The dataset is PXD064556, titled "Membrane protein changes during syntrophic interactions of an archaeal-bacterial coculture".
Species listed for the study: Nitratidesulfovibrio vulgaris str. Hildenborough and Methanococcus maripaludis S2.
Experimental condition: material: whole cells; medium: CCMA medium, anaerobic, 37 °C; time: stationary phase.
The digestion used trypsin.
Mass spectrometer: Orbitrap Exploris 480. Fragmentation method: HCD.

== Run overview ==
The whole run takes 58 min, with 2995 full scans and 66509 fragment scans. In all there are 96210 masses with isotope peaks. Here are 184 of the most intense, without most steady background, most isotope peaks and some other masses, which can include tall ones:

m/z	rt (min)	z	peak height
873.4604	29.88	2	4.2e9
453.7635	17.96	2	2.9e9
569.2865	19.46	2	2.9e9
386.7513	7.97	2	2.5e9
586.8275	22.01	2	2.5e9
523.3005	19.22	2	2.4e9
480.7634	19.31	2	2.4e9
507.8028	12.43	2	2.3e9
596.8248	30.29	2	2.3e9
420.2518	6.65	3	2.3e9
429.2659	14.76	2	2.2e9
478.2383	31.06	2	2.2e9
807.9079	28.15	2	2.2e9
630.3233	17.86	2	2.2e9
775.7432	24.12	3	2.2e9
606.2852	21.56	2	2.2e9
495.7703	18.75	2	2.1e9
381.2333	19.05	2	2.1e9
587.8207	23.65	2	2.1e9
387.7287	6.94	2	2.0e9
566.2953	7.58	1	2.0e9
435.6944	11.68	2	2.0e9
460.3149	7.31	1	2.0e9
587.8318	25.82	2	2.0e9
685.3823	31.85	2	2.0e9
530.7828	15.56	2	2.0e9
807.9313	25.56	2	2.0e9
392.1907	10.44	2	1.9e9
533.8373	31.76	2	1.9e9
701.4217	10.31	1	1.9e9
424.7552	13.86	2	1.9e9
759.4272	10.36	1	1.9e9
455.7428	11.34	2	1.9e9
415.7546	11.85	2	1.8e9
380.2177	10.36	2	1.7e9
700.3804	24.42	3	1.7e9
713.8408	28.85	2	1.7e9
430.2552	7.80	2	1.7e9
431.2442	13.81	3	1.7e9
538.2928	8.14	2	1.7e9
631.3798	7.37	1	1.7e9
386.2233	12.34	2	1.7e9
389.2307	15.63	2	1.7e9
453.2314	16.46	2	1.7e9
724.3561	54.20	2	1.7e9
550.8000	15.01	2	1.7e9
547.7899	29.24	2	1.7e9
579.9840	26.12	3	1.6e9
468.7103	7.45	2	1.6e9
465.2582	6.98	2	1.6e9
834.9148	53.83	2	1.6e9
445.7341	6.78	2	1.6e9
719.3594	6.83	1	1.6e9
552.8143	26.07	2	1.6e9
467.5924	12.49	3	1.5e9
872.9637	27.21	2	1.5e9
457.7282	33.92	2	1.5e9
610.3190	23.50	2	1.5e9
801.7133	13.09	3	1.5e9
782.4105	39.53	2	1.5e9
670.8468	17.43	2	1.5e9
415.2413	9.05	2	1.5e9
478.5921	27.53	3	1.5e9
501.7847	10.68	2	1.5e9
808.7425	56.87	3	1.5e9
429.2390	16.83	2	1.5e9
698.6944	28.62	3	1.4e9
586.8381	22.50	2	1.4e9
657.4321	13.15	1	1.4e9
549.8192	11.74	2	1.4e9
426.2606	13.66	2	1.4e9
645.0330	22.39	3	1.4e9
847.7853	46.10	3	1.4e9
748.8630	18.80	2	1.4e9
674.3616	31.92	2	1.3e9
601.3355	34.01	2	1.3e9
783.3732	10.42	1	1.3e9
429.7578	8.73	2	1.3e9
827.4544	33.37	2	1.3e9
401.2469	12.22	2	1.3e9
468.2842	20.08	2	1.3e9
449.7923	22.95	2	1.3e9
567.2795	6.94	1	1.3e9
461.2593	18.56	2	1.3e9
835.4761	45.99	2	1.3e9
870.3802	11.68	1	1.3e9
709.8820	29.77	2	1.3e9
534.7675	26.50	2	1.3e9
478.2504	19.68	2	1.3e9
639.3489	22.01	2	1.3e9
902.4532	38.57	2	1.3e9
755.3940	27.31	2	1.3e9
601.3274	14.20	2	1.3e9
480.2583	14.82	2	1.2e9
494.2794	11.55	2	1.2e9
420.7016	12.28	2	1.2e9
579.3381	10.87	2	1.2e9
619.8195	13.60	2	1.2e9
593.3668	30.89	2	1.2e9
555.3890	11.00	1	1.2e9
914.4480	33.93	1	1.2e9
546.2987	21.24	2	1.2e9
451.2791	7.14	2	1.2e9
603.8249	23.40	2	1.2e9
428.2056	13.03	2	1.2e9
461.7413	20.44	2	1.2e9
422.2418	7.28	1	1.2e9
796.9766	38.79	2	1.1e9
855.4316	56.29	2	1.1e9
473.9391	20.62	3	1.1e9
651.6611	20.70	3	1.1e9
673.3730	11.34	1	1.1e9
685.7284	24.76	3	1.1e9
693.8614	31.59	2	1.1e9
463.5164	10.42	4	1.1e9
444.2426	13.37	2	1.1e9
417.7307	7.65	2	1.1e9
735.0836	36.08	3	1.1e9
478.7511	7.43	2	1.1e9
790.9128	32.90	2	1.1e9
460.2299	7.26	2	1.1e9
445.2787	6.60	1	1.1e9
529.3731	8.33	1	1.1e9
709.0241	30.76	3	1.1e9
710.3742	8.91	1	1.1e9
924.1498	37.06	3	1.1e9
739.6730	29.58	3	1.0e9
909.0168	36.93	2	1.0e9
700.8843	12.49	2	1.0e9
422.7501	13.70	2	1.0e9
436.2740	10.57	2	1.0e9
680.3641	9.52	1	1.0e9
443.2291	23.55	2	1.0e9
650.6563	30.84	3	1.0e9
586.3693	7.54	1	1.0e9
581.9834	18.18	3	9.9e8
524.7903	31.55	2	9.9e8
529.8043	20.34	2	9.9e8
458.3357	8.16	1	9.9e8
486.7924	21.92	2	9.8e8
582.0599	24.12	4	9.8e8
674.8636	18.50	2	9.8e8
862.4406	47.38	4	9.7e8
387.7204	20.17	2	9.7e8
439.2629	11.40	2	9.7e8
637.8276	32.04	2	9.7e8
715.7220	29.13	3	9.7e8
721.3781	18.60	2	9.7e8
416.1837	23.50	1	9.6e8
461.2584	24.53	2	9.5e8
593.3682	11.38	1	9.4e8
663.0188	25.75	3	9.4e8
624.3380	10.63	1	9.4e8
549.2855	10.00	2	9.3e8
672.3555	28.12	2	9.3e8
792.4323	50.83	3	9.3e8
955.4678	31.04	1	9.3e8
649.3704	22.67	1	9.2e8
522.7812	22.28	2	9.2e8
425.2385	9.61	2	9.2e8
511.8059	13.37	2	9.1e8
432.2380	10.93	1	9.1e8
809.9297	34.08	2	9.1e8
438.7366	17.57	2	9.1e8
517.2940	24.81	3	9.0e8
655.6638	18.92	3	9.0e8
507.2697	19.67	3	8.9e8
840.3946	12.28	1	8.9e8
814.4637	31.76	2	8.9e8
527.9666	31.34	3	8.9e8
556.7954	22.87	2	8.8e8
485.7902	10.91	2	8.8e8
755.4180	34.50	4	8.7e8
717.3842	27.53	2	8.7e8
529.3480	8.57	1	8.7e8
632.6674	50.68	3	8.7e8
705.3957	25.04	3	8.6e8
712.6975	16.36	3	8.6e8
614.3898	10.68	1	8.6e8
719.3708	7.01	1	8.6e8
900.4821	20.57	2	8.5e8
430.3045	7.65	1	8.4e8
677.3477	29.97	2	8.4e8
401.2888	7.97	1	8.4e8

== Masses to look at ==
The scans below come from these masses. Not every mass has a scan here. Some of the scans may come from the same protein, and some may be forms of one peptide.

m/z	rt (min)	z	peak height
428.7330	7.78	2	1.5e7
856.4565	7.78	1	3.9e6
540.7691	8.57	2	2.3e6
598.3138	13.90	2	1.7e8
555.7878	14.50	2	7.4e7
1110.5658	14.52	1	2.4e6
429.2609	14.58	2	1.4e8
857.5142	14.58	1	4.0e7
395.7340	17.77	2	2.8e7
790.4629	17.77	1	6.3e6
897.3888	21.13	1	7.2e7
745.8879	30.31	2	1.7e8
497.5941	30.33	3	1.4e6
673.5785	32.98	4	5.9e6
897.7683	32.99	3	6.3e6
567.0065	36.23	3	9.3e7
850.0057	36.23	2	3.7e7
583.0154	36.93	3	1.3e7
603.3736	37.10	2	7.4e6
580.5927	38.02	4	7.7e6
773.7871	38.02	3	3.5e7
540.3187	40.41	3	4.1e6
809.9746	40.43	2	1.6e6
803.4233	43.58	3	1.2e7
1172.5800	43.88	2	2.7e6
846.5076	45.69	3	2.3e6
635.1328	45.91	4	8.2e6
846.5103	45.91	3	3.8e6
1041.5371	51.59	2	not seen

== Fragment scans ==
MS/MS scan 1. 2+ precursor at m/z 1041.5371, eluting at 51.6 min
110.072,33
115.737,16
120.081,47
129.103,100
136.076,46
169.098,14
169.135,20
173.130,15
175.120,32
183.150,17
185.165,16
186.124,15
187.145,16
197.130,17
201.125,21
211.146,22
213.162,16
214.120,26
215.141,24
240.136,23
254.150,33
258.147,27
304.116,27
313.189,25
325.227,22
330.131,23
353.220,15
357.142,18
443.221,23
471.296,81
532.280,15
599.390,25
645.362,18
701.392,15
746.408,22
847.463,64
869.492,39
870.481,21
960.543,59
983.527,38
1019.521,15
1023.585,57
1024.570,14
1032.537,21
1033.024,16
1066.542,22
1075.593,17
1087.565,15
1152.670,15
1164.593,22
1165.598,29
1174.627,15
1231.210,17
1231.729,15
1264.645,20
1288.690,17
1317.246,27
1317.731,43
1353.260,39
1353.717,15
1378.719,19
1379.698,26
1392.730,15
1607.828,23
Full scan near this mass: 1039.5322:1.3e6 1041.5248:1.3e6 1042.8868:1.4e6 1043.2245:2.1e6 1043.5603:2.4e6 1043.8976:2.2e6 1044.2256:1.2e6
Leading candidate: unknown

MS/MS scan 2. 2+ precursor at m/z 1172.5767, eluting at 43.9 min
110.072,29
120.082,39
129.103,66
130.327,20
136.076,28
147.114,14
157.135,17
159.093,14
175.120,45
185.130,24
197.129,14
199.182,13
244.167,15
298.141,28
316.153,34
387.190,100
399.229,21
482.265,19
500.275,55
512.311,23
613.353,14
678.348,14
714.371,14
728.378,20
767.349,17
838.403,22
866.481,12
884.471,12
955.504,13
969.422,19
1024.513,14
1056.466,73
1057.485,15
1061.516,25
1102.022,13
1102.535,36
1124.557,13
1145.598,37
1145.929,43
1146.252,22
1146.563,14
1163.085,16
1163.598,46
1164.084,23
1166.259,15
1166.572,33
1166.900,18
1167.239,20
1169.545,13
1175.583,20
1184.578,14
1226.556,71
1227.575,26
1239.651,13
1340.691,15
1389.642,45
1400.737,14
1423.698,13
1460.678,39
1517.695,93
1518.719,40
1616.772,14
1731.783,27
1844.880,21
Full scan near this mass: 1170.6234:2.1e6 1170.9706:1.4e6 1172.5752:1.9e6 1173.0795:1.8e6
Leading candidate: DTVAILDVGAYGISMANNYNSR
Confidence: 99%
Matched peaks:
| m/z | ion |
|---|---|
| 136.076 | immonium Y |
| 157.135 | int AI-CO |
| 175.120 | y1 |
| 185.130 | int AI |
| 298.141 | b3-H2O |
| 316.153 | b3 |
| 387.190 | b4 |
| 482.265 | b5-H2O |
| 500.275 | b5 |
| 613.353 | b6 |
| 728.378 | b7 |
| 767.349 | y6 |
| 866.481 | b9-H2O |
| 884.471 | b9 |
| 955.504 | b10 |
| 969.422 | y8 |
| 1056.466 | y9 |
| 1169.545 | y10 |
| 1175.583 | b12 |
| 1226.556 | y11 |
| 1389.642 | y12 |
| 1460.678 | y13 |
| 1517.695 | y14 |
| 1616.772 | y15 |
| 1731.783 | y16 |
| 1844.880 | y17 |

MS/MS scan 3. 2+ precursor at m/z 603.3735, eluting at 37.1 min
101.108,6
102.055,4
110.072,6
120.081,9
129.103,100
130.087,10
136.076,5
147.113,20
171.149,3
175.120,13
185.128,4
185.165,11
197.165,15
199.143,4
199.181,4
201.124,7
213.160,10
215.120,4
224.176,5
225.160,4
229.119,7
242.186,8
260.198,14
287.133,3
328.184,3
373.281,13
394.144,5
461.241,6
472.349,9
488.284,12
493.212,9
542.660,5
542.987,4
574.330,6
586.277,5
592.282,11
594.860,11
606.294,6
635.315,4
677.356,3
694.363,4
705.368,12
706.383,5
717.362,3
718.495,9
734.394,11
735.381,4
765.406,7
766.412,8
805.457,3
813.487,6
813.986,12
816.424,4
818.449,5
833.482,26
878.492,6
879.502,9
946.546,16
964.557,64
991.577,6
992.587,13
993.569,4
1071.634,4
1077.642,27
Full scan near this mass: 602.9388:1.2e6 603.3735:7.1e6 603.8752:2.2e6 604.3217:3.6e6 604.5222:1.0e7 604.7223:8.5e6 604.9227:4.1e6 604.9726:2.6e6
Leading candidate: KIMDFVVLLK
Confidence: 99%
Matched peaks:
| m/z | ion |
|---|---|
| 101.108 | a1 |
| 120.081 | immonium F |
| 129.103 | y1-H2O |
| 130.087 | y1-NH3 |
| 147.113 | y1 |
| 224.176 | b2-H2O |
| 225.160 | b2-NH3 |
| 242.186 | b2 |
| 260.198 | y2 |
| 373.281 | y3 |
| 394.144 | int MDF |
| 461.241 | int DFVV |
| 472.349 | y4 |
| 493.212 | int MDFV |
| 594.860 | precursor-NH3++ |
| 717.362 | b6-NH3 |
| 718.495 | y6 |
| 734.394 | b6 |
| 946.546 | b8 |
| 964.557 | y8 |
| 1077.642 | y9 |

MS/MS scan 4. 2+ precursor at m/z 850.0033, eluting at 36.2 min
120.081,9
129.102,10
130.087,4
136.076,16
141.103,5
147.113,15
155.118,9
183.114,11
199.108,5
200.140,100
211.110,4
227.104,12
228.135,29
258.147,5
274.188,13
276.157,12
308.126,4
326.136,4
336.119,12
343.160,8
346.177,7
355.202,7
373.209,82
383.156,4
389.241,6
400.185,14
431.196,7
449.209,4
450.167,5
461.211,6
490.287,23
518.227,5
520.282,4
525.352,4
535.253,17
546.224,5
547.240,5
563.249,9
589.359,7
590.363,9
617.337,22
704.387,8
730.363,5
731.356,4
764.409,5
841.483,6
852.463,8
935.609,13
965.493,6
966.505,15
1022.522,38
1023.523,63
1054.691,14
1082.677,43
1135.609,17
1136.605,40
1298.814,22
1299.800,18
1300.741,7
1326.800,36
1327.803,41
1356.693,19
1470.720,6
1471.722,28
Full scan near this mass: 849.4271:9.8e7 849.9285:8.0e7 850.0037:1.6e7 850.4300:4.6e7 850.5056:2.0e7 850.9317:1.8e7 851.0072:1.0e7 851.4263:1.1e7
Leading candidate: VGLVRPVTLFPFPEK
Confidence: 99%
Matched peaks:
| m/z | ion |
|---|---|
| 120.081 | immonium F |
| 129.102 | a2 |
| 130.087 | y1-NH3 |
| 147.113 | y1 |
| 258.147 | y2-H2O |
| 276.157 | y2 |
| 355.202 | y3-H2O |
| 373.209 | y3 |
| 520.282 | y4 |
| 525.352 | b5 |
| 590.363 | b11++ |
| 617.337 | y5 |
| 764.409 | y6 |
| 841.483 | precursor-NH3++ |
| 935.609 | b9 |
| 1082.677 | b10 |
| 1326.800 | b12 |
| 1327.803 | b12 M+1 |
Likely co-fragmented peptide: NIDGYIGNFDVTLEK (2+), giving b2 228.135, b3 343.160, y3 389.241, b4 400.185, y4 490.287, b5 563.249, y5 589.359, y6 704.387, y8 965.493, y9 1022.522, y10 1135.609, y13 1470.720

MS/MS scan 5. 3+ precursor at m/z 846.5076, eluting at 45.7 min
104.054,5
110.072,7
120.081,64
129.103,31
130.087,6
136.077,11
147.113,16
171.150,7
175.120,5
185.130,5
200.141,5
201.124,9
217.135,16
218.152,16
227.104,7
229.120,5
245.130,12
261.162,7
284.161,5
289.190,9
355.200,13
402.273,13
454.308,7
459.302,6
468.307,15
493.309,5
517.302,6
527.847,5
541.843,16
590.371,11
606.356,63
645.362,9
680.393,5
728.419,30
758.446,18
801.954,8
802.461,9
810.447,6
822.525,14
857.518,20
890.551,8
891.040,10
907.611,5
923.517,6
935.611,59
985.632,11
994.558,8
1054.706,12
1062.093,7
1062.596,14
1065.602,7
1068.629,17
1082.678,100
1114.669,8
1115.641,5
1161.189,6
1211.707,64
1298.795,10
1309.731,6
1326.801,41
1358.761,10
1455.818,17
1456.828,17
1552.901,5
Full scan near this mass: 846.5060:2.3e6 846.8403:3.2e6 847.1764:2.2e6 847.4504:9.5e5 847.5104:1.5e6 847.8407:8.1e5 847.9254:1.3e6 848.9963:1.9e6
Against scan 4, this peptide measures about 838.51 Da heavier. The peaks in common include that scan's b9, b10, b11++, b12 and y1. Shifted by that mass: that scan's y3 to 1211.707 (y11 here), y5 to 1455.818 (y13 here).
Leading candidate: VGLVRPVTLFPFPEKVLQDLAAK
Confidence: 99%
Matched peaks:
| m/z | ion |
|---|---|
| 120.081 | immonium F |
| 129.103 | a2 |
| 130.087 | y1-NH3 |
| 147.113 | y1 |
| 185.130 | int LA |
| 200.141 | y2-H2O |
| 201.124 | y2-NH3 |
| 217.135 | int FP-CO |
| 218.152 | y2 |
| 227.104 | int PE |
| 229.120 | int DL |
| 245.130 | int FP |
| 261.162 | int LF |
| 289.190 | y3 |
| 355.200 | int PEK |
| 402.273 | y4 |
| 459.302 | b9-H2O++ |
| 468.307 | b9++ |
| 493.309 | y9++ |
| 517.302 | y5 |
| 541.843 | b10++ |
| 590.371 | b11++ |
| 606.356 | y11++ |
| 645.362 | y6 |
| 728.419 | y13++ |
| 758.446 | y7 |
| 801.954 | y14++ |
| 802.461 | y14++ M+1 |
| 822.525 | b8 |
| 857.518 | y8 |
| 907.611 | a9 |
| 935.611 | b9 |
| 1068.629 | b19++ |
| 1082.678 | b10 |
| 1211.707 | y11 |
| 1326.801 | b12 |
| 1455.818 | y13 |
| 1456.828 | y13 M+1 |
| 1552.901 | b14 |

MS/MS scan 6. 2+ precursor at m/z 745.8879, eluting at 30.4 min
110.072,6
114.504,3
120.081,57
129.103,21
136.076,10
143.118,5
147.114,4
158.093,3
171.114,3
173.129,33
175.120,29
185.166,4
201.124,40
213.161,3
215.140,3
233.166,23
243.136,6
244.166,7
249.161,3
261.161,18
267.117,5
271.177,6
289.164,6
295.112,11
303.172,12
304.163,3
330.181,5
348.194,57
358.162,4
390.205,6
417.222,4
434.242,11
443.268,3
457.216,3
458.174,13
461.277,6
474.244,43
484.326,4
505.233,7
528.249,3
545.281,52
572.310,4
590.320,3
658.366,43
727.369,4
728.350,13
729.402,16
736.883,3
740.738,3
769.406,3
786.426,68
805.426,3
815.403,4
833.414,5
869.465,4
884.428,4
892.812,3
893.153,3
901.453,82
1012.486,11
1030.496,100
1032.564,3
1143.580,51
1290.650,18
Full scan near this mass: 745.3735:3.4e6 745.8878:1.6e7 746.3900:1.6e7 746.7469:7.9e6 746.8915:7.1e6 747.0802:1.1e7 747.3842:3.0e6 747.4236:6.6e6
Leading candidate: SLFLEDGALAGQNR
Confidence: 99%
Matched peaks:
| m/z | ion |
|---|---|
| 120.081 | immonium F |
| 158.093 | y1-NH3 |
| 173.129 | a2 |
| 175.120 | y1 |
| 201.124 | b2 |
| 215.140 | int LE-CO |
| 233.166 | int LF-CO |
| 243.136 | int LE |
| 261.161 | int LF |
| 289.164 | y2 |
| 330.181 | b3-H2O |
| 348.194 | b3 |
| 358.162 | int LED |
| 390.205 | int FLE |
| 417.222 | y3 |
| 443.268 | b4-H2O |
| 457.216 | y4-NH3 |
| 461.277 | b4 |
| 474.244 | y4 |
| 505.233 | int FLED |
| 545.281 | y5 |
| 572.310 | b5-H2O |
| 590.320 | b5 |
| 658.366 | y6 |
| 729.402 | y7 |
| 736.883 | precursor-H2O++ |
| 769.406 | y8-NH3 |
| 786.426 | y8 |
| 815.403 | b8-H2O |
| 833.414 | b8 |
| 884.428 | y9-NH3 |
| 901.453 | y9 |
| 1012.486 | y10-H2O |
| 1030.496 | y10 |
| 1143.580 | y11 |
| 1290.650 | y12 |

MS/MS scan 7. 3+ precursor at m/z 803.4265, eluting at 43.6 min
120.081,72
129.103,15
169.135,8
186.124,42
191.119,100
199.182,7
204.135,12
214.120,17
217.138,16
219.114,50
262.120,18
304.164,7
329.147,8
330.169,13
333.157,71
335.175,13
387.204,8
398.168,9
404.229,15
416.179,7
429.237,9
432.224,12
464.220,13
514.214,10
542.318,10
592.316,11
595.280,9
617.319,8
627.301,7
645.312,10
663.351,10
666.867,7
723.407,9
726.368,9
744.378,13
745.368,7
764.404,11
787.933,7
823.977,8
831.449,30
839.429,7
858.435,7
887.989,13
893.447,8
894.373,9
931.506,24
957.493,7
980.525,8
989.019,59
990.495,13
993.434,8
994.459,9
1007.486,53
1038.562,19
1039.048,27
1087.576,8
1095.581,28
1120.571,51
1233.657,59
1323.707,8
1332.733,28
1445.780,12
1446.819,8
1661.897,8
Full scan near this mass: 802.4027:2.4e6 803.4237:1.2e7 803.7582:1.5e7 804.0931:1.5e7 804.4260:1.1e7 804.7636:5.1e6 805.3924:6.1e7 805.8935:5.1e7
Leading candidate: AFNVDSISELVLINETAKEMGK
Confidence: 99%
Matched peaks:
| m/z | ion |
|---|---|
| 120.081 | immonium F |
| 129.103 | y1-H2O |
| 186.124 | y2-H2O |
| 191.119 | a2 |
| 204.135 | y2 |
| 214.120 | int NV |
| 219.114 | b2 |
| 262.120 | int FN |
| 329.147 | int NVD |
| 330.169 | int ISE |
| 333.157 | b3 |
| 335.175 | y3 |
| 404.229 | a4 |
| 416.179 | int NVDS |
| 429.237 | int SELV |
| 432.224 | b4 |
| 464.220 | y4 |
| 592.316 | y5 |
| 663.351 | y6 |
| 666.867 | y12++ |
| 723.407 | y13++ |
| 764.404 | y7 |
| 787.933 | y14++ |
| 831.449 | y15++ |
| 887.989 | y16++ |
| 893.447 | y8 |
| 931.506 | y17++ |
| 989.019 | y18++ |
| 1007.486 | y9 |
| 1038.562 | y19++ |
| 1095.581 | y20++ |
| 1120.571 | y10 |
| 1233.657 | y11 |
| 1332.733 | y12 |
| 1661.897 | y15 |

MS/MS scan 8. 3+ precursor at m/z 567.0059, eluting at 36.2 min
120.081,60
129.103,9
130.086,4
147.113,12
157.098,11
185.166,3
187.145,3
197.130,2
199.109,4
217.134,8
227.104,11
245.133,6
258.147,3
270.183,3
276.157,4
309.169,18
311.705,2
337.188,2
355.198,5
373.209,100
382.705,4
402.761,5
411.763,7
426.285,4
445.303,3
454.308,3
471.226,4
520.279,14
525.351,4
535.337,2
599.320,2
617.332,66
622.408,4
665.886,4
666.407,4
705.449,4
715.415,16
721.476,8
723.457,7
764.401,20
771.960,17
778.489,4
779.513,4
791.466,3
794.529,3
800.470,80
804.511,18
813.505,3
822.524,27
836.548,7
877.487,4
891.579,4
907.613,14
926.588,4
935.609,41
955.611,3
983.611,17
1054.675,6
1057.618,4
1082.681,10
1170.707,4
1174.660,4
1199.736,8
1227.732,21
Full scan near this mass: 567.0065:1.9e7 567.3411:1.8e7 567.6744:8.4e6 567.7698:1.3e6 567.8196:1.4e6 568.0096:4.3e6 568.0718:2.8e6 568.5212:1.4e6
Same neutral mass as scan 4, at another charge and at about the same time. Recurring here: scan 4's b9, b10, y1, y2, y3, y4, y5 and y6.
Leading candidate: VGLVRPVTLFPFPEK
Confidence: 99%
Matched peaks:
| m/z | ion |
|---|---|
| 120.081 | immonium F |
| 129.103 | a2 |
| 130.086 | y1-NH3 |
| 147.113 | y1 |
| 157.098 | b2 |
| 197.130 | int PV |
| 199.109 | int PE-CO |
| 227.104 | int PE |
| 258.147 | y2-H2O |
| 270.183 | b3 |
| 276.157 | y2 |
| 309.169 | y5++ |
| 311.705 | b6++ |
| 355.198 | y3-H2O |
| 373.209 | y3 |
| 382.705 | y6++ |
| 402.761 | b8-H2O++ |
| 411.763 | b8++ |
| 426.285 | int GLVR |
| 471.226 | int PFPE |
| 520.279 | y4 |
| 525.351 | b5 |
| 599.320 | y5-H2O |
| 617.332 | y5 |
| 622.408 | b6 |
| 665.886 | y11++ |
| 715.415 | y12++ |
| 721.476 | b7 |
| 764.401 | y6 |
| 771.960 | y13++ |
| 791.466 | y14-H2O++ |
| 794.529 | a8 |
| 800.470 | y14++ |
| 804.511 | b8-H2O |
| 822.524 | b8 |
| 877.487 | y7 |
| 907.613 | a9 |
| 935.609 | b9 |
| 1082.681 | b10 |
| 1174.660 | y10 |

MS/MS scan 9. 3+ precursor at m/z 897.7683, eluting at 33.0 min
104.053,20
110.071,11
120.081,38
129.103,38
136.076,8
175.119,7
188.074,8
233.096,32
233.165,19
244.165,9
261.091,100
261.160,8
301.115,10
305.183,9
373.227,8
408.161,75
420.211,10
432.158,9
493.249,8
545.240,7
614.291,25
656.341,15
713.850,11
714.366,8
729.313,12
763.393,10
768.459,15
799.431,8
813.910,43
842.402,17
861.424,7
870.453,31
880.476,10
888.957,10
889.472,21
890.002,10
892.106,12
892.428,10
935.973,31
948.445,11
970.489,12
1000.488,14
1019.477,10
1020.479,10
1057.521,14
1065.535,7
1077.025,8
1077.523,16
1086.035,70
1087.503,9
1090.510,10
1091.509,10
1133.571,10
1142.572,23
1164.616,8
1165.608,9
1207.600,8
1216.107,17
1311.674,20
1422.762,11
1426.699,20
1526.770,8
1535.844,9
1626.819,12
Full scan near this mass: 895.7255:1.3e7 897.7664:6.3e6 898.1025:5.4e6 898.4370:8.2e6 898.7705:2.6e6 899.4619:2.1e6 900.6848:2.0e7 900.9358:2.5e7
Leading candidate: MEFLGNEMITVDGGNLKIDGHDASK
Confidence: 99%
Matched peaks:
| m/z | ion |
|---|---|
| 104.053 | immonium M |
| 110.071 | immonium H |
| 120.081 | immonium F |
| 129.103 | y1-H2O |
| 233.096 | a2 |
| 233.165 | int FL-CO |
| 261.091 | b2 |
| 261.160 | int FL |
| 301.115 | int GNE |
| 305.183 | y3 |
| 408.161 | b3 |
| 420.211 | y4 |
| 432.158 | int GNEM |
| 614.291 | y6 |
| 656.341 | y13++ |
| 713.850 | y14++ |
| 729.313 | y7 |
| 763.393 | y15++ |
| 813.910 | y16++ |
| 842.402 | y8 |
| 870.453 | y17++ |
| 935.973 | y18++ |
| 970.489 | y9 |
| 1000.488 | y19++ |
| 1057.521 | y20++ |
| 1077.025 | y21-H2O++ |
| 1077.523 | y21-NH3++ |
| 1086.035 | y21++ |
| 1133.571 | y22-H2O++ |
| 1142.572 | y22++ |
| 1207.600 | y23-NH3++ |
| 1216.107 | y23++ |
| 1311.674 | y13 |
| 1426.699 | y14 |
| 1626.819 | y16 |

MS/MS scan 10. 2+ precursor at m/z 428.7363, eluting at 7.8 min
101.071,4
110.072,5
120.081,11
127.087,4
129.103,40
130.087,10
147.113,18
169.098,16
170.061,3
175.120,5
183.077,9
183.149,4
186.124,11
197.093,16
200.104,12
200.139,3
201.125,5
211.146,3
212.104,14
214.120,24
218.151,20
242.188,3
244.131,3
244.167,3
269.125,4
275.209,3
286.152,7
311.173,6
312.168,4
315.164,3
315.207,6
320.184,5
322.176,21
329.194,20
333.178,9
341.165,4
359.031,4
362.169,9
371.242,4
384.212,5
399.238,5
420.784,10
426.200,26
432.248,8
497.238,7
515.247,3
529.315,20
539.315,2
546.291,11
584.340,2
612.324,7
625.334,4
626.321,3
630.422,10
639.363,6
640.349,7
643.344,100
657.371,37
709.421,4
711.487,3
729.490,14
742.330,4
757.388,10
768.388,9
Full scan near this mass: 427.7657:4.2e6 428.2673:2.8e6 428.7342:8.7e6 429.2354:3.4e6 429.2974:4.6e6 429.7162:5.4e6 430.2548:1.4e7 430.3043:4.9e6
Leading candidate: VNPNVDAK
Confidence: 90%
Matched peaks:
| m/z | ion |
|---|---|
| 129.103 | y1-H2O |
| 130.087 | y1-NH3 |
| 147.113 | y1 |
| 186.124 | a2 |
| 197.093 | b2-NH3 |
| 200.139 | y2-H2O |
| 201.125 | y2-NH3 |
| 212.104 | int NP |
| 214.120 | b2 |
| 218.151 | y2 |
| 311.173 | b3 |
| 315.164 | y3-H2O |
| 322.176 | y6++ |
| 333.178 | y3 |
| 426.200 | int PNVD |
| 432.248 | y4 |
| 497.238 | int PNVDA |
| 546.291 | y5 |
| 625.334 | y6-H2O |
| 626.321 | y6-NH3 |
| 643.344 | y6 |
| 757.388 | y7 |

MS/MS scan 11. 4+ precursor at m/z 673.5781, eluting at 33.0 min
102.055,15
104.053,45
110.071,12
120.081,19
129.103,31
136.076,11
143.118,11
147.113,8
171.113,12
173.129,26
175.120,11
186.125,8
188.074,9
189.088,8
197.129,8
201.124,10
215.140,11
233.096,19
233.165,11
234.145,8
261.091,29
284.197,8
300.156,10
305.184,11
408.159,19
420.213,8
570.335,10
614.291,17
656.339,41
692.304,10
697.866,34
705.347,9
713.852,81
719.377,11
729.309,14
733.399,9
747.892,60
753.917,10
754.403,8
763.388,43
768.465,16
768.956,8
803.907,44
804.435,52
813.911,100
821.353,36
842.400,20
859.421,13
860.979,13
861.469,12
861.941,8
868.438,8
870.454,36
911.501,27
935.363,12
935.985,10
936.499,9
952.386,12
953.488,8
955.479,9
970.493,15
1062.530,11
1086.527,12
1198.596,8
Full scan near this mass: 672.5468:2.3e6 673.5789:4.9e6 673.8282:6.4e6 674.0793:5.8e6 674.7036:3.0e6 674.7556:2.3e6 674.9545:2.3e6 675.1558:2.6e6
The same neutral mass as scan 9, at another charge and at about the same time. The peaks in common include that scan's y6, y8, y9, y13++, y14++, y15++, y16++ and y17++.
Leading candidate: MEFLGNEMITVDGGNLKIDGHDASK
Confidence: 99%
Matched peaks:
| m/z | ion |
|---|---|
| 102.055 | immonium E |
| 104.053 | immonium M |
| 110.071 | immonium H |
| 120.081 | immonium F |
| 129.103 | y1-H2O |
| 143.118 | int LG-CO |
| 147.113 | y1 |
| 171.113 | int LG |
| 173.129 | int TV-CO |
| 197.129 | int IT-H2O |
| 201.124 | int TV |
| 215.140 | int IT |
| 233.096 | a2 |
| 234.145 | y2 |
| 261.091 | b2 |
| 305.184 | y3 |
| 408.159 | b3 |
| 420.213 | y4 |
| 614.291 | y6 |
| 656.339 | y13++ |
| 692.304 | b6 |
| 705.347 | y20+++ |
| 713.852 | y14++ |
| 763.388 | y15++ |
| 813.911 | y16++ |
| 821.353 | b7 |
| 842.400 | y8 |
| 861.941 | y17-NH3++ |
| 870.454 | y17++ |
| 935.363 | b8-NH3 |
| 952.386 | b8 |
| 970.493 | y9 |

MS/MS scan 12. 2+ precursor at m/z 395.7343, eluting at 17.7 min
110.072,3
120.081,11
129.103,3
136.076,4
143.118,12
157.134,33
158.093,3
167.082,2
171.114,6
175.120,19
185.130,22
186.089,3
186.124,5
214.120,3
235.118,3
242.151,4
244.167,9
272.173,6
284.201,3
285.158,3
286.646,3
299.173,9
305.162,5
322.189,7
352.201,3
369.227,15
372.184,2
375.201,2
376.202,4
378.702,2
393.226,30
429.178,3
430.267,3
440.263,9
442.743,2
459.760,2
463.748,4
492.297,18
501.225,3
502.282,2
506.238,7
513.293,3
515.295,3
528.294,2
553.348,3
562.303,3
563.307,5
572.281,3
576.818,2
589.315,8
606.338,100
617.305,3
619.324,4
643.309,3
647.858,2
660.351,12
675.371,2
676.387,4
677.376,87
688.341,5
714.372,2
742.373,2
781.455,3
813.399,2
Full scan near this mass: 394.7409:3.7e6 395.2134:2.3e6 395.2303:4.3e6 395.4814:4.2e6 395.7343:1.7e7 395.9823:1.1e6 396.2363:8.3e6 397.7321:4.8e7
Leading candidate: IANVAFR
Confidence: 99%
Matched peaks:
| m/z | ion |
|---|---|
| 120.081 | immonium F |
| 157.134 | a2 |
| 158.093 | y1-NH3 |
| 175.120 | y1 |
| 185.130 | b2 |
| 186.089 | int AN |
| 186.124 | int NV-CO |
| 214.120 | int NV |
| 285.158 | int ANV |
| 299.173 | b3 |
| 305.162 | y2-NH3 |
| 322.189 | y2 |
| 376.202 | y3-NH3 |
| 393.226 | y3 |
| 492.297 | y4 |
| 589.315 | y5-NH3 |
| 606.338 | y5 |
| 660.351 | y6-NH3 |
| 677.376 | y6 |
Likely co-fragmented peptide: LGLAAPHHEVLAPPR (4+), giving b2 171.114, y2 272.173, b3 284.201, y3 369.227, y4 440.263, y5 553.348, y7 781.455

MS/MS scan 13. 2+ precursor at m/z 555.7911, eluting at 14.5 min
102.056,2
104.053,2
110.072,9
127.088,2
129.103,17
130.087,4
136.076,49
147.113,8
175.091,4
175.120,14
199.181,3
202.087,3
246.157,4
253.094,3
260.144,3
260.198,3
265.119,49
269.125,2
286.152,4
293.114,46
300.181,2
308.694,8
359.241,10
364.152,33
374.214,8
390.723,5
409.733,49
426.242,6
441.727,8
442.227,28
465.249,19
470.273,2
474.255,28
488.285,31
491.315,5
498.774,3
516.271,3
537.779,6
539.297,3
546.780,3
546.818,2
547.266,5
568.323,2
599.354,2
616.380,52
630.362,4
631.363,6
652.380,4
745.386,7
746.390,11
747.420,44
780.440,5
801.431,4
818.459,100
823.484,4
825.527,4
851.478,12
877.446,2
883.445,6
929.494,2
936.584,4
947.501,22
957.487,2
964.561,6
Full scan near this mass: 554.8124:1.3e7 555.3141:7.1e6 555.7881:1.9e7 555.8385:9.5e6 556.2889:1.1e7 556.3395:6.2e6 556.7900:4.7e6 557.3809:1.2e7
Leading candidate: YEAMKELAR
Confidence: 99%
Matched peaks:
| m/z | ion |
|---|---|
| 102.056 | immonium E |
| 104.053 | immonium M |
| 136.076 | immonium Y |
| 175.120 | y1 |
| 246.157 | y2 |
| 260.144 | int MK |
| 265.119 | a2 |
| 293.114 | b2 |
| 300.181 | y5-NH3++ |
| 308.694 | y5++ |
| 359.241 | y3 |
| 364.152 | b3 |
| 374.214 | y6++ |
| 409.733 | y7++ |
| 465.249 | y8-H2O++ |
| 470.273 | y4-H2O |
| 474.255 | y8++ |
| 488.285 | y4 |
| 546.780 | precursor-H2O++ |
| 599.354 | y5-NH3 |
| 616.380 | y5 |
| 747.420 | y6 |
| 801.431 | y7-NH3 |
| 818.459 | y7 |
| 929.494 | y8-H2O |
| 947.501 | y8 |
Likely co-fragmented peptide: ERPGVIQAIK (2+), giving y1 147.113, y2 260.198, b2 286.152, b5 539.297, b6 652.380, b7 780.440, y8 825.527, b8 851.478, b9 964.561

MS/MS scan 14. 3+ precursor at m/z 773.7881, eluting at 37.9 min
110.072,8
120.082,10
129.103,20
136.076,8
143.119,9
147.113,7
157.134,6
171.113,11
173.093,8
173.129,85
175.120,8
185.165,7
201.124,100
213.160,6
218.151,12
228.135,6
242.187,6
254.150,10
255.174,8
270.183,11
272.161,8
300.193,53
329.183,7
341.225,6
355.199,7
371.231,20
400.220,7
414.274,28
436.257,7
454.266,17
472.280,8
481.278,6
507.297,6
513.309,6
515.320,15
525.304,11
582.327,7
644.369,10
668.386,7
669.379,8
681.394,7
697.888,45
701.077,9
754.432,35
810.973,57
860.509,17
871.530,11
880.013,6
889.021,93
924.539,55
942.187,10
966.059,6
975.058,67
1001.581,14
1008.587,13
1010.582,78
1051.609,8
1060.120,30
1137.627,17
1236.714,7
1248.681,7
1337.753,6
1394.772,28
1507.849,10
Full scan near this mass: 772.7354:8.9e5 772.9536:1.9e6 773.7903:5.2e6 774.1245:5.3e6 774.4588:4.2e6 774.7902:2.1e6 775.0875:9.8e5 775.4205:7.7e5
Leading candidate: SLVATAGVLLGTVEHVKETPVAK
Confidence: 99%
Matched peaks:
| m/z | ion |
|---|---|
| 110.072 | immonium H |
| 129.103 | y1-H2O |
| 143.119 | int VA-CO |
| 147.113 | y1 |
| 171.113 | int VA |
| 173.093 | int AT |
| 173.129 | a2 |
| 185.165 | int LV-CO |
| 201.124 | b2 |
| 213.160 | int LV |
| 218.151 | y2 |
| 228.135 | int AGV |
| 254.150 | int VAT-H2O |
| 270.183 | int GVL |
| 272.161 | int VAT |
| 300.193 | b3 |
| 329.183 | int TAGV |
| 371.231 | b4 |
| 414.274 | y4 |
| 454.266 | b5-H2O |
| 472.280 | b5 |
| 515.320 | y5 |
| 525.304 | b6-H2O |
| 582.327 | b7-H2O |
| 644.369 | y6 |
| 669.379 | y12++ |
| 681.394 | b8-H2O |
| 697.888 | y13++ |
| 754.432 | y14++ |
| 810.973 | y15++ |
| 860.509 | y16++ |
| 871.530 | y8 |
| 880.013 | y17-H2O++ |
| 889.021 | y17++ |
| 924.539 | y18++ |
| 966.059 | y19-H2O++ |
| 975.058 | y19++ |
| 1001.581 | y20-H2O++ |
| 1008.587 | y9 |
| 1010.582 | y20++ |
| 1051.609 | b21++ |
| 1060.120 | y21++ |
| 1137.627 | y10 |
| 1236.714 | y11 |
| 1337.753 | y12 |
| 1394.772 | y13 |
| 1507.849 | y14 |

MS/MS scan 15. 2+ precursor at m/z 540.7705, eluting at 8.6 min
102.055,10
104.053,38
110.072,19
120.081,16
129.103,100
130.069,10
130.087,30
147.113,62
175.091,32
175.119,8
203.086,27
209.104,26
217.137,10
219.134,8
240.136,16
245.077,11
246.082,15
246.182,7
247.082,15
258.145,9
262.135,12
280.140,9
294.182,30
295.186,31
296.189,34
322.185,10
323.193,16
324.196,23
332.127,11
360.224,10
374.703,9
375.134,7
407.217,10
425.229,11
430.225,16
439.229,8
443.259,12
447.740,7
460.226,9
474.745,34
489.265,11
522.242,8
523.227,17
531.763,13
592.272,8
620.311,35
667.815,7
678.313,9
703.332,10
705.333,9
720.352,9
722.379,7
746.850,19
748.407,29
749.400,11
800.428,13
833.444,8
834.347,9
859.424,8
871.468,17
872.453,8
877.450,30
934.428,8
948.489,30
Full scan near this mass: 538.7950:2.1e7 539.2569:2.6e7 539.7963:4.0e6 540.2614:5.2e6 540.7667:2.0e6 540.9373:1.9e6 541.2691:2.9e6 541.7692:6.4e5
Leading candidate: MAEKMENVK via the M+1 peak
Confidence: 99%
Matched peaks:
| m/z | ion |
|---|---|
| 102.055 | immonium E |
| 104.053 | immonium M |
| 129.103 | y1-H2O |
| 130.087 | y1-NH3 |
| 147.113 | y1 |
| 175.091 | a2 |
| 203.086 | b2 |
| 240.136 | int EK-H2O |
| 246.182 | y2 |
| 258.145 | int EK |
| 332.127 | b3 |
| 360.224 | y3 |
| 374.703 | y6++ |
| 375.134 | int MEN |
| 430.225 | y7-H2O++ |
| 439.229 | y7++ |
| 460.226 | b4 |
| 474.745 | y8++ |
| 489.265 | y4 |
| 620.311 | y5 |
| 748.407 | y6 |
| 834.347 | b7 |
| 859.424 | y7-H2O |
| 877.450 | y7 |
| 948.489 | y8 |

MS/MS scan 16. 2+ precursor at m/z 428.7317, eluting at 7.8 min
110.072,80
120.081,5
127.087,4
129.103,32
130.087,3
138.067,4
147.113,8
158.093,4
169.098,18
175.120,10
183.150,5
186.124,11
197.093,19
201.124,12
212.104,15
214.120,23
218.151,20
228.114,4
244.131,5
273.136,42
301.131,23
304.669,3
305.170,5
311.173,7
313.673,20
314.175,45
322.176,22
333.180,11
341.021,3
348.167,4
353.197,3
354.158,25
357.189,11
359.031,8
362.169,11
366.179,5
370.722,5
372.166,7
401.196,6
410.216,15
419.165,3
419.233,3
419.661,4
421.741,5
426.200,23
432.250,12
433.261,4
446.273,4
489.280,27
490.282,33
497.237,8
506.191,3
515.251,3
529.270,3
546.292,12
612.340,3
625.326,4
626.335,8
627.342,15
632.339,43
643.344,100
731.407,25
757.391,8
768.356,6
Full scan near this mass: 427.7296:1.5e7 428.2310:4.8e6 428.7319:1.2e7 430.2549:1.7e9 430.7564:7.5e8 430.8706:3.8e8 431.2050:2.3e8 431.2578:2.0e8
The same precursor as scan 10 and at about the same time. Shared peaks include scan 10's y1, y2, y3, y4, y5, y6, y6++ and y7.
Leading candidate: VNPNVDAK
Confidence: 99%
Matched peaks:
| m/z | ion |
|---|---|
| 129.103 | y1-H2O |
| 130.087 | y1-NH3 |
| 147.113 | y1 |
| 186.124 | a2 |
| 197.093 | b2-NH3 |
| 201.124 | y2-NH3 |
| 214.120 | b2 |
| 218.151 | y2 |
| 311.173 | b3 |
| 322.176 | y6++ |
| 333.180 | y3 |
| 426.200 | int PNVD |
| 432.250 | y4 |
| 497.237 | int PNVDA |
| 529.270 | y5-NH3 |
| 546.292 | y5 |
| 643.344 | y6 |
| 757.391 | y7 |

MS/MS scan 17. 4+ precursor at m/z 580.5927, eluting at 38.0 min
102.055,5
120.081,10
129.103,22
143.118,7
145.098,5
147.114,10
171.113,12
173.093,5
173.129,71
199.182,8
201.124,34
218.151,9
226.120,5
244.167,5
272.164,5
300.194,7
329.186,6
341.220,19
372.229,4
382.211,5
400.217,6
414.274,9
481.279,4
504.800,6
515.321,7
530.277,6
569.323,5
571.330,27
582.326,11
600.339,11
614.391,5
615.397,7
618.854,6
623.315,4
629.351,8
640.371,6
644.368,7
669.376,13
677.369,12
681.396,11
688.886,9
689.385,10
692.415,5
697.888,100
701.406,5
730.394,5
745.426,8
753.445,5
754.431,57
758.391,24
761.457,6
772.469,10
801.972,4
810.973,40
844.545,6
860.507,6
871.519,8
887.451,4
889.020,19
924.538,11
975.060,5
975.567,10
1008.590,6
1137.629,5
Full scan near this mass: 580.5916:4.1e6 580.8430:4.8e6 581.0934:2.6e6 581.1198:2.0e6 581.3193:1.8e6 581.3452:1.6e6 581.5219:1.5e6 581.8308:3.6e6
Same neutral mass as scan 14, in a different charge state and at about the same time. Recurring here: that scan's y12++, y13++, y14++, y15++, y16++, y17++, y18++ and y19++.
Leading candidate: SLVATAGVLLGTVEHVKETPVAK
Confidence: 99%
Matched peaks:
| m/z | ion |
|---|---|
| 102.055 | immonium E |
| 129.103 | y1-H2O |
| 143.118 | int VA-CO |
| 145.098 | int AT-CO |
| 147.114 | y1 |
| 171.113 | int VA |
| 173.093 | int AT |
| 173.129 | a2 |
| 201.124 | b2 |
| 218.151 | y2 |
| 272.164 | int VAT |
| 300.194 | b3 |
| 329.186 | int TAGV |
| 341.220 | int AGVL |
| 414.274 | y4 |
| 504.800 | y9++ |
| 515.321 | y5 |
| 569.323 | y10++ |
| 582.326 | b7-H2O |
| 600.339 | b7 |
| 618.854 | y11++ |
| 644.368 | y6 |
| 669.376 | y12++ |
| 681.396 | b8-H2O |
| 688.886 | y13-H2O++ |
| 689.385 | y13-NH3++ |
| 697.888 | y13++ |
| 701.406 | b21+++ |
| 745.426 | y14-H2O++ |
| 754.431 | y14++ |
| 772.469 | y7 |
| 801.972 | y15-H2O++ |
| 810.973 | y15++ |
| 860.507 | y16++ |
| 871.519 | y8 |
| 889.020 | y17++ |
| 924.538 | y18++ |
| 975.060 | y19++ |
| 975.567 | y19++ M+1 |
| 1008.590 | y9 |
| 1137.629 | y10 |

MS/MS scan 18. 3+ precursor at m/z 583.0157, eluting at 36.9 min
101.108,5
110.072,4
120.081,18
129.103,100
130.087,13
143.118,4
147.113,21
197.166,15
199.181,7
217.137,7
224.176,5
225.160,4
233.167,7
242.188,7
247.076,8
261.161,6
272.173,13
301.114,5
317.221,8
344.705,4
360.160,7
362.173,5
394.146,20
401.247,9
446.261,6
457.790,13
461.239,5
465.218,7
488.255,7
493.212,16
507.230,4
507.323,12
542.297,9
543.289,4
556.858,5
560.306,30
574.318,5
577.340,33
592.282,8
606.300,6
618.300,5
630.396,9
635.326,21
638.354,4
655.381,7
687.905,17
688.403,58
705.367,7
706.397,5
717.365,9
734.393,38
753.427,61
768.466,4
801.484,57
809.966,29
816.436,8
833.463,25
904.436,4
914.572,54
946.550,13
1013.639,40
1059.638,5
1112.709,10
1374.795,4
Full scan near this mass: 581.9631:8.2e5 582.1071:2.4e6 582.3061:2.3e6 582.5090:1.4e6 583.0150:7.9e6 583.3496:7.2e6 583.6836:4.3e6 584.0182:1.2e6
Relative to scan 3, the neutral mass is about 541.29 Da heavier. Shared peaks include scan 3's b2, b6, b8 and y1. Shifted by that mass: that scan's y2 to 801.484 (y7 here), y3 to 914.572 (y8 here), y4 to 1013.639 (y9 here).
Leading candidate: KIMDFVVLLKNEGIK
Confidence: 99%
Matched peaks:
| m/z | ion |
|---|---|
| 101.108 | a1 |
| 120.081 | immonium F |
| 129.103 | y1-H2O |
| 130.087 | y1-NH3 |
| 147.113 | y1 |
| 224.176 | b2-H2O |
| 225.160 | b2-NH3 |
| 242.188 | b2 |
| 247.076 | int MD |
| 301.114 | int NEG |
| 317.221 | y3 |
| 344.705 | y6++ |
| 360.160 | int IMD |
| 362.173 | int DFV |
| 394.146 | int MDF |
| 401.247 | y7++ |
| 446.261 | y4 |
| 457.790 | y8++ |
| 461.239 | int DFVV |
| 488.255 | b4 |
| 493.212 | int MDFV |
| 507.230 | int IMDF |
| 507.323 | y9++ |
| 542.297 | y5-H2O |
| 556.858 | y10++ |
| 560.306 | y5 |
| 577.340 | precursor-NH3+++ |
| 618.300 | b5-NH3 |
| 630.396 | y11++ |
| 635.326 | b5 |
| 687.905 | y12++ |
| 688.403 | y6 |
| 706.397 | a6 |
| 717.365 | b6-NH3 |
| 734.393 | b6 |
| 753.427 | y13++ |
| 801.484 | y7 |
| 809.966 | y14++ |
| 816.436 | b7-NH3 |
| 833.463 | b7 |
| 914.572 | y8 |
| 946.550 | b8 |
| 1013.639 | y9 |
| 1059.638 | b9 |
| 1112.709 | y10 |
| 1374.795 | y12 |

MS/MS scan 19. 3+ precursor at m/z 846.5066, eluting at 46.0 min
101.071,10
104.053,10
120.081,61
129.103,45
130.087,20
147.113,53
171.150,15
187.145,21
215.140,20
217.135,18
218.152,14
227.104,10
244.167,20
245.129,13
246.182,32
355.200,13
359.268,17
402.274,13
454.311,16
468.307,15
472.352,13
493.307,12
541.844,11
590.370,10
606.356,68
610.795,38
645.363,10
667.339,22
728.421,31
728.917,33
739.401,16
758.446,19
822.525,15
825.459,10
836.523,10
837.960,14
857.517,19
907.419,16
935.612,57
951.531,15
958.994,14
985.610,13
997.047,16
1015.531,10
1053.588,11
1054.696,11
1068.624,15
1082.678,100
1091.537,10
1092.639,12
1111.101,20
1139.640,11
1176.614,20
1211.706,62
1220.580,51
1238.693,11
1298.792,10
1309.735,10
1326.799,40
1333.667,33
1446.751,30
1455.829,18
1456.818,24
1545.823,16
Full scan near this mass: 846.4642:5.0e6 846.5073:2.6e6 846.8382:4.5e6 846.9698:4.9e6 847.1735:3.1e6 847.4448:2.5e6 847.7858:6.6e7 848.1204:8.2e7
Same precursor as scan 5 and at about the same time. Shared peaks include that scan's y6, y7, y8, y9++, y11, y11++, y13 and y13++.
Leading candidate: VGLVRPVTLFPFPEKVLQDLAAK
Confidence: 99%
Matched peaks:
| m/z | ion |
|---|---|
| 101.071 | immonium Q |
| 120.081 | immonium F |
| 129.103 | a2 |
| 130.087 | y1-NH3 |
| 147.113 | y1 |
| 187.145 | int TL-CO |
| 215.140 | int TL |
| 217.135 | int FP-CO |
| 218.152 | y2 |
| 227.104 | int PE |
| 245.129 | int FP |
| 355.200 | int PEK |
| 402.274 | y4 |
| 468.307 | b9++ |
| 493.307 | y9++ |
| 541.844 | b10++ |
| 590.370 | b11++ |
| 606.356 | y11++ |
| 645.363 | y6 |
| 728.421 | y13++ |
| 728.917 | y13++ M+1 |
| 758.446 | y7 |
| 822.525 | b8 |
| 857.517 | y8 |
| 935.612 | b9 |
| 985.610 | y9 |
| 1068.624 | b19++ |
| 1082.678 | b10 |
| 1211.706 | y11 |
| 1326.799 | b12 |
| 1455.829 | y13 |

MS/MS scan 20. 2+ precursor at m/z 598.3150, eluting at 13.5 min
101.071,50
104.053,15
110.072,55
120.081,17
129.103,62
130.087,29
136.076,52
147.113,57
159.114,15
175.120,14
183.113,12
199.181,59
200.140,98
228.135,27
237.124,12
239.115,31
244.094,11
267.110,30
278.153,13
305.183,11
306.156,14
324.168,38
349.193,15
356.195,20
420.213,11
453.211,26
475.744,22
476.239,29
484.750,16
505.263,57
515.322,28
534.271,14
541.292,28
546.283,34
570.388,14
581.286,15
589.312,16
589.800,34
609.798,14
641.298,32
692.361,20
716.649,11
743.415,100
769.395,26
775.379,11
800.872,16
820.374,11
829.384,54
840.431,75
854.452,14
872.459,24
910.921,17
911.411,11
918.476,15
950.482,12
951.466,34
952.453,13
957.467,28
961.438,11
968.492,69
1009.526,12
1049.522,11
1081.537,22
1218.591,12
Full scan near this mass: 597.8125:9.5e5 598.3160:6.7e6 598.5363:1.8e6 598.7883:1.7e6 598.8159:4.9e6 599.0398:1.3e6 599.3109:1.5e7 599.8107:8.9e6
Leading candidate: NLQAKYEAMK
Confidence: 99%
Matched peaks:
| m/z | ion |
|---|---|
| 101.071 | immonium Q |
| 104.053 | immonium M |
| 129.103 | y1-H2O |
| 130.087 | y1-NH3 |
| 136.076 | immonium Y |
| 147.113 | y1 |
| 200.140 | a2 |
| 228.135 | b2 |
| 278.153 | y2 |
| 349.193 | y3 |
| 356.195 | b3 |
| 475.744 | y8-H2O++ |
| 476.239 | y8-NH3++ |
| 484.750 | y8++ |
| 541.292 | y9++ |
| 589.312 | precursor-H2O++ |
| 589.800 | precursor-NH3++ |
| 641.298 | y5 |
| 769.395 | y6 |
| 840.431 | y7 |
| 918.476 | b8 |
| 950.482 | y8-H2O |
| 951.466 | y8-NH3 |
| 968.492 | y8 |
| 1049.522 | b9 |
Likely co-fragmented peptide: SVHEPMPTGIK (2+), giving b3 324.168, b4 453.211, y5 515.322, y7 743.415, y8 872.459

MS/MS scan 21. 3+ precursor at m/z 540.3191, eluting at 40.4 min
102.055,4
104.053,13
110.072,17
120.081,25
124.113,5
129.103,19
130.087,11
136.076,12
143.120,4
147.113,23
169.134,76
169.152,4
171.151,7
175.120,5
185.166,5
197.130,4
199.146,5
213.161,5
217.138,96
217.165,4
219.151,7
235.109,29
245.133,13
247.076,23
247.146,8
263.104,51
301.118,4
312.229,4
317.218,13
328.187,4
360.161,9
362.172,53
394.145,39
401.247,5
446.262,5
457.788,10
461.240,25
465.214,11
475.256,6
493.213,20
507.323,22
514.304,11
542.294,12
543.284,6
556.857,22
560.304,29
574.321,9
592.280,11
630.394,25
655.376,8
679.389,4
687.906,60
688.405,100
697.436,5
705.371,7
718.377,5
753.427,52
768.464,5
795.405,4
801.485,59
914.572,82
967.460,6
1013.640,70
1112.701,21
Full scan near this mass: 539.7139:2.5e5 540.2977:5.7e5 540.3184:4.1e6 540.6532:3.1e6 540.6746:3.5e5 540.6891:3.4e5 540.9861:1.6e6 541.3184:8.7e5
Compared with scan 18, this peptide measures about 128.09 Da lighter. Shared peaks include that scan's y8++, y9, y9++, y10, y10++, y11++, y12++ and y13++. Shifted by that mass: scan 18's b4 to 360.161 (b3 here), b7 to 705.371 (b6 here).
Leading candidate: IMDFVVLLKNEGIK
Confidence: 99%
Matched peaks:
| m/z | ion |
|---|---|
| 102.055 | immonium E |
| 104.053 | immonium M |
| 120.081 | immonium F |
| 129.103 | y1-H2O |
| 130.087 | y1-NH3 |
| 147.113 | y1 |
| 171.151 | int VV-CO |
| 185.166 | int VL-CO |
| 199.146 | int VV |
| 213.161 | int VL |
| 217.138 | a2 |
| 219.151 | int FV-CO |
| 235.109 | int DF-CO |
| 245.133 | b2 |
| 247.076 | int MD |
| 247.146 | int FV |
| 263.104 | int DF |
| 301.118 | int NEG |
| 312.229 | int VVL |
| 317.218 | y3 |
| 360.161 | b3 |
| 362.172 | int DFV |
| 394.145 | int MDF |
| 401.247 | y7++ |
| 446.262 | y4 |
| 457.788 | y8++ |
| 461.240 | int DFVV |
| 493.213 | int MDFV |
| 507.323 | y9++ |
| 542.294 | y5-H2O |
| 543.284 | y5-NH3 |
| 556.857 | y10++ |
| 560.304 | y5 |
| 630.394 | y11++ |
| 679.389 | y12-NH3++ |
| 687.906 | y12++ |
| 688.405 | y6 |
| 705.371 | b6 |
| 753.427 | y13++ |
| 801.485 | y7 |
| 914.572 | y8 |
| 1013.640 | y9 |
| 1112.701 | y10 |

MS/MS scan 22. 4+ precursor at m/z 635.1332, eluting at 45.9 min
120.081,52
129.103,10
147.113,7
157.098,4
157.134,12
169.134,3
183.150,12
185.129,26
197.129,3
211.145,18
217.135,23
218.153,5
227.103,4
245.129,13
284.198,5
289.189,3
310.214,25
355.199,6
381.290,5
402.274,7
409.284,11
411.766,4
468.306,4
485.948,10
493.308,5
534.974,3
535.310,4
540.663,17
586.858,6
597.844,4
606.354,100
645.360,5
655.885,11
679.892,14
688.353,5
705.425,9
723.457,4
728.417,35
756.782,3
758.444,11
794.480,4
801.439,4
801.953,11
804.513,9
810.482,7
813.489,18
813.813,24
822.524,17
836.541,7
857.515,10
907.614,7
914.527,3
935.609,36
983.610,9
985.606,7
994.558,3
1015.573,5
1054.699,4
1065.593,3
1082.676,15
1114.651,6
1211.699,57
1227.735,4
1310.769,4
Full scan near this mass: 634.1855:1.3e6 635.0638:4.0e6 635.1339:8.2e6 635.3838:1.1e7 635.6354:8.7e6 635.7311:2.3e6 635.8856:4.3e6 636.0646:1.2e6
Same neutral mass as scan 5, at another charge and at about the same time. Shared peaks include scan 5's y6, y7, y8, y9++, y11, y11++, y13++ and y14++.
Leading candidate: VGLVRPVTLFPFPEKVLQDLAAK
Confidence: 99%
Matched peaks:
| m/z | ion |
|---|---|
| 120.081 | immonium F |
| 129.103 | a2 |
| 147.113 | y1 |
| 157.098 | b2 |
| 157.134 | int LA-CO |
| 169.134 | int PV-CO |
| 185.129 | int LA |
| 197.129 | int PV |
| 217.135 | int FP-CO |
| 218.153 | y2 |
| 227.103 | int PE |
| 245.129 | int FP |
| 289.189 | y3 |
| 355.199 | int PEK |
| 402.274 | y4 |
| 411.766 | b8++ |
| 468.306 | b9++ |
| 485.948 | y13+++ |
| 493.308 | y9++ |
| 534.974 | y14+++ |
| 535.310 | y14+++ M+1 |
| 597.844 | y11-NH3++ |
| 606.354 | y11++ |
| 645.360 | y6 |
| 679.892 | y12++ |
| 728.417 | y13++ |
| 756.782 | y20+++ |
| 758.444 | y7 |
| 794.480 | y21+++ |
| 801.953 | y14++ |
| 804.513 | b8-H2O |
| 813.489 | y22+++ |
| 822.524 | b8 |
| 857.515 | y8 |
| 907.614 | a9 |
| 935.609 | b9 |
| 985.606 | y9 |
| 1082.676 | b10 |
| 1114.651 | y10 |
| 1211.699 | y11 |

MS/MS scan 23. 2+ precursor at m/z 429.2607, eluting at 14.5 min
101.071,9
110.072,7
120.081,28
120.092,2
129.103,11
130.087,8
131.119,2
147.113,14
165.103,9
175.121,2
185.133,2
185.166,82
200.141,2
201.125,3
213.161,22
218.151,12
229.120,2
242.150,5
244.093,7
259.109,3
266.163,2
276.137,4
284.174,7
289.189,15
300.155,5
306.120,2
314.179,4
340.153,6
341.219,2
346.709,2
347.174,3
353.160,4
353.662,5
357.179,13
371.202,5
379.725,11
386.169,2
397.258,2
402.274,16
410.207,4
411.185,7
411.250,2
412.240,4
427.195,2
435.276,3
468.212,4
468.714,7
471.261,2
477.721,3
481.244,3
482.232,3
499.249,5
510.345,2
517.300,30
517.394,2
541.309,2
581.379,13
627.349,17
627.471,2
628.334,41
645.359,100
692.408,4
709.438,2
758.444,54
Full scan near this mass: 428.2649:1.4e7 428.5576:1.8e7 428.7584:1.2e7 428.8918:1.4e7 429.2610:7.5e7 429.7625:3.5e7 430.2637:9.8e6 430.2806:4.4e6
Compared with scan 19, the neutral mass is about 1679.99 Da lighter. Shared peaks include scan 19's y1, y2, y4, y6 and y7.
Leading candidate: VLQDLAAK
Confidence: 99%
Matched peaks:
| m/z | ion |
|---|---|
| 101.071 | immonium Q |
| 129.103 | y1-H2O |
| 130.087 | y1-NH3 |
| 147.113 | y1 |
| 185.166 | a2 |
| 200.141 | y2-H2O |
| 201.125 | y2-NH3 |
| 213.161 | b2 |
| 218.151 | y2 |
| 229.120 | int DL |
| 242.150 | int LQ |
| 244.093 | int QD |
| 289.189 | y3 |
| 300.155 | int DLA |
| 314.179 | y6-H2O++ |
| 341.219 | b3 |
| 357.179 | int LQD |
| 379.725 | y7++ |
| 402.274 | y4 |
| 517.300 | y5 |
| 627.349 | y6-H2O |
| 628.334 | y6-NH3 |
| 645.359 | y6 |
| 758.444 | y7 |

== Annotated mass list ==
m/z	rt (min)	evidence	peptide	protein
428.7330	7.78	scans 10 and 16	VNPNVDAK	lysA
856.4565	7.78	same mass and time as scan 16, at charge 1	VNPNVDAK	lysA
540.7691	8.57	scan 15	MAEKMENVK via the M+1 peak	lysA
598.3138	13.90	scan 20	NLQAKYEAMK	Pyruvate flavodoxin/ferredoxin oxidoreductase, thiamine diP-binding domain protein (Q725S5)
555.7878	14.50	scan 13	YEAMKELAR	Pyruvate flavodoxin/ferredoxin oxidoreductase, thiamine diP-binding domain protein (Q725S5)
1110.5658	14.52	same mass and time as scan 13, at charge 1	YEAMKELAR	Pyruvate flavodoxin/ferredoxin oxidoreductase, thiamine diP-binding domain protein (Q725S5)
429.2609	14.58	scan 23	VLQDLAAK	Pyruvate flavodoxin/ferredoxin oxidoreductase, thiamine diP-binding domain protein (Q725S5)
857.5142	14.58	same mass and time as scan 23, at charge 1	VLQDLAAK	Pyruvate flavodoxin/ferredoxin oxidoreductase, thiamine diP-binding domain protein (Q725S5)
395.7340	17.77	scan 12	IANVAFR	lysA
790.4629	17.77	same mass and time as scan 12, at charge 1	IANVAFR	lysA
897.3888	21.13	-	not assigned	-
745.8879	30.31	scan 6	SLFLEDGALAGQNR	Pyruvate flavodoxin/ferredoxin oxidoreductase, thiamine diP-binding domain protein (Q725S5)
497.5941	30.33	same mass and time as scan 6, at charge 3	SLFLEDGALAGQNR	Pyruvate flavodoxin/ferredoxin oxidoreductase, thiamine diP-binding domain protein (Q725S5)
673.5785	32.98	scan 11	MEFLGNEMITVDGGNLKIDGHDASK	lysA
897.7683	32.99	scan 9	MEFLGNEMITVDGGNLKIDGHDASK	lysA
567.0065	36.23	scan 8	VGLVRPVTLFPFPEK	Pyruvate flavodoxin/ferredoxin oxidoreductase, thiamine diP-binding domain protein (Q725S5)
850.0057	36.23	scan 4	VGLVRPVTLFPFPEK	Pyruvate flavodoxin/ferredoxin oxidoreductase, thiamine diP-binding domain protein (Q725S5)
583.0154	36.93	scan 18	KIMDFVVLLKNEGIK	lysA
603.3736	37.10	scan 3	KIMDFVVLLK	lysA
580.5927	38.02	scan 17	SLVATAGVLLGTVEHVKETPVAK	lysA
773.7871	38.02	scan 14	SLVATAGVLLGTVEHVKETPVAK	lysA
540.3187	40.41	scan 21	IMDFVVLLKNEGIK	lysA
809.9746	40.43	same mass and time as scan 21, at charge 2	IMDFVVLLKNEGIK	lysA
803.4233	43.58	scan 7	AFNVDSISELVLINETAKEMGK	lysA
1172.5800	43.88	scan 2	DTVAILDVGAYGISMANNYNSR	lysA
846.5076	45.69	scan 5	VGLVRPVTLFPFPEKVLQDLAAK	Pyruvate flavodoxin/ferredoxin oxidoreductase, thiamine diP-binding domain protein (Q725S5)
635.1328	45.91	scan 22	VGLVRPVTLFPFPEKVLQDLAAK	Pyruvate flavodoxin/ferredoxin oxidoreductase, thiamine diP-binding domain protein (Q725S5)
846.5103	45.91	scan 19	VGLVRPVTLFPFPEKVLQDLAAK	Pyruvate flavodoxin/ferredoxin oxidoreductase, thiamine diP-binding domain protein (Q725S5)
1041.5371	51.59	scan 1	not assigned	-

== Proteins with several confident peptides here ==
- Scans 2, 3, 7, 9, 10, 11, 12, 14, 15, 16, 17, 18 and 21: 10 peptides of Diaminopimelate decarboxylase (lysA, Q6LXZ3, Methanococcus maripaludis). These scans cover residues 1-25, 132-168, 197-205, 229-243, 296-318 and 379-400 of its 436 residues.
- Scans 4, 5, 6, 8, 13, 19, 20, 22 and 23: 6 peptides of Pyruvate flavodoxin/ferredoxin oxidoreductase, thiamine diP-binding domain protein (DVU_3349, Q725S5, Nitratidesulfovibrio vulgaris). These scans cover residues 216-243 and 280-302 of its 357 residues.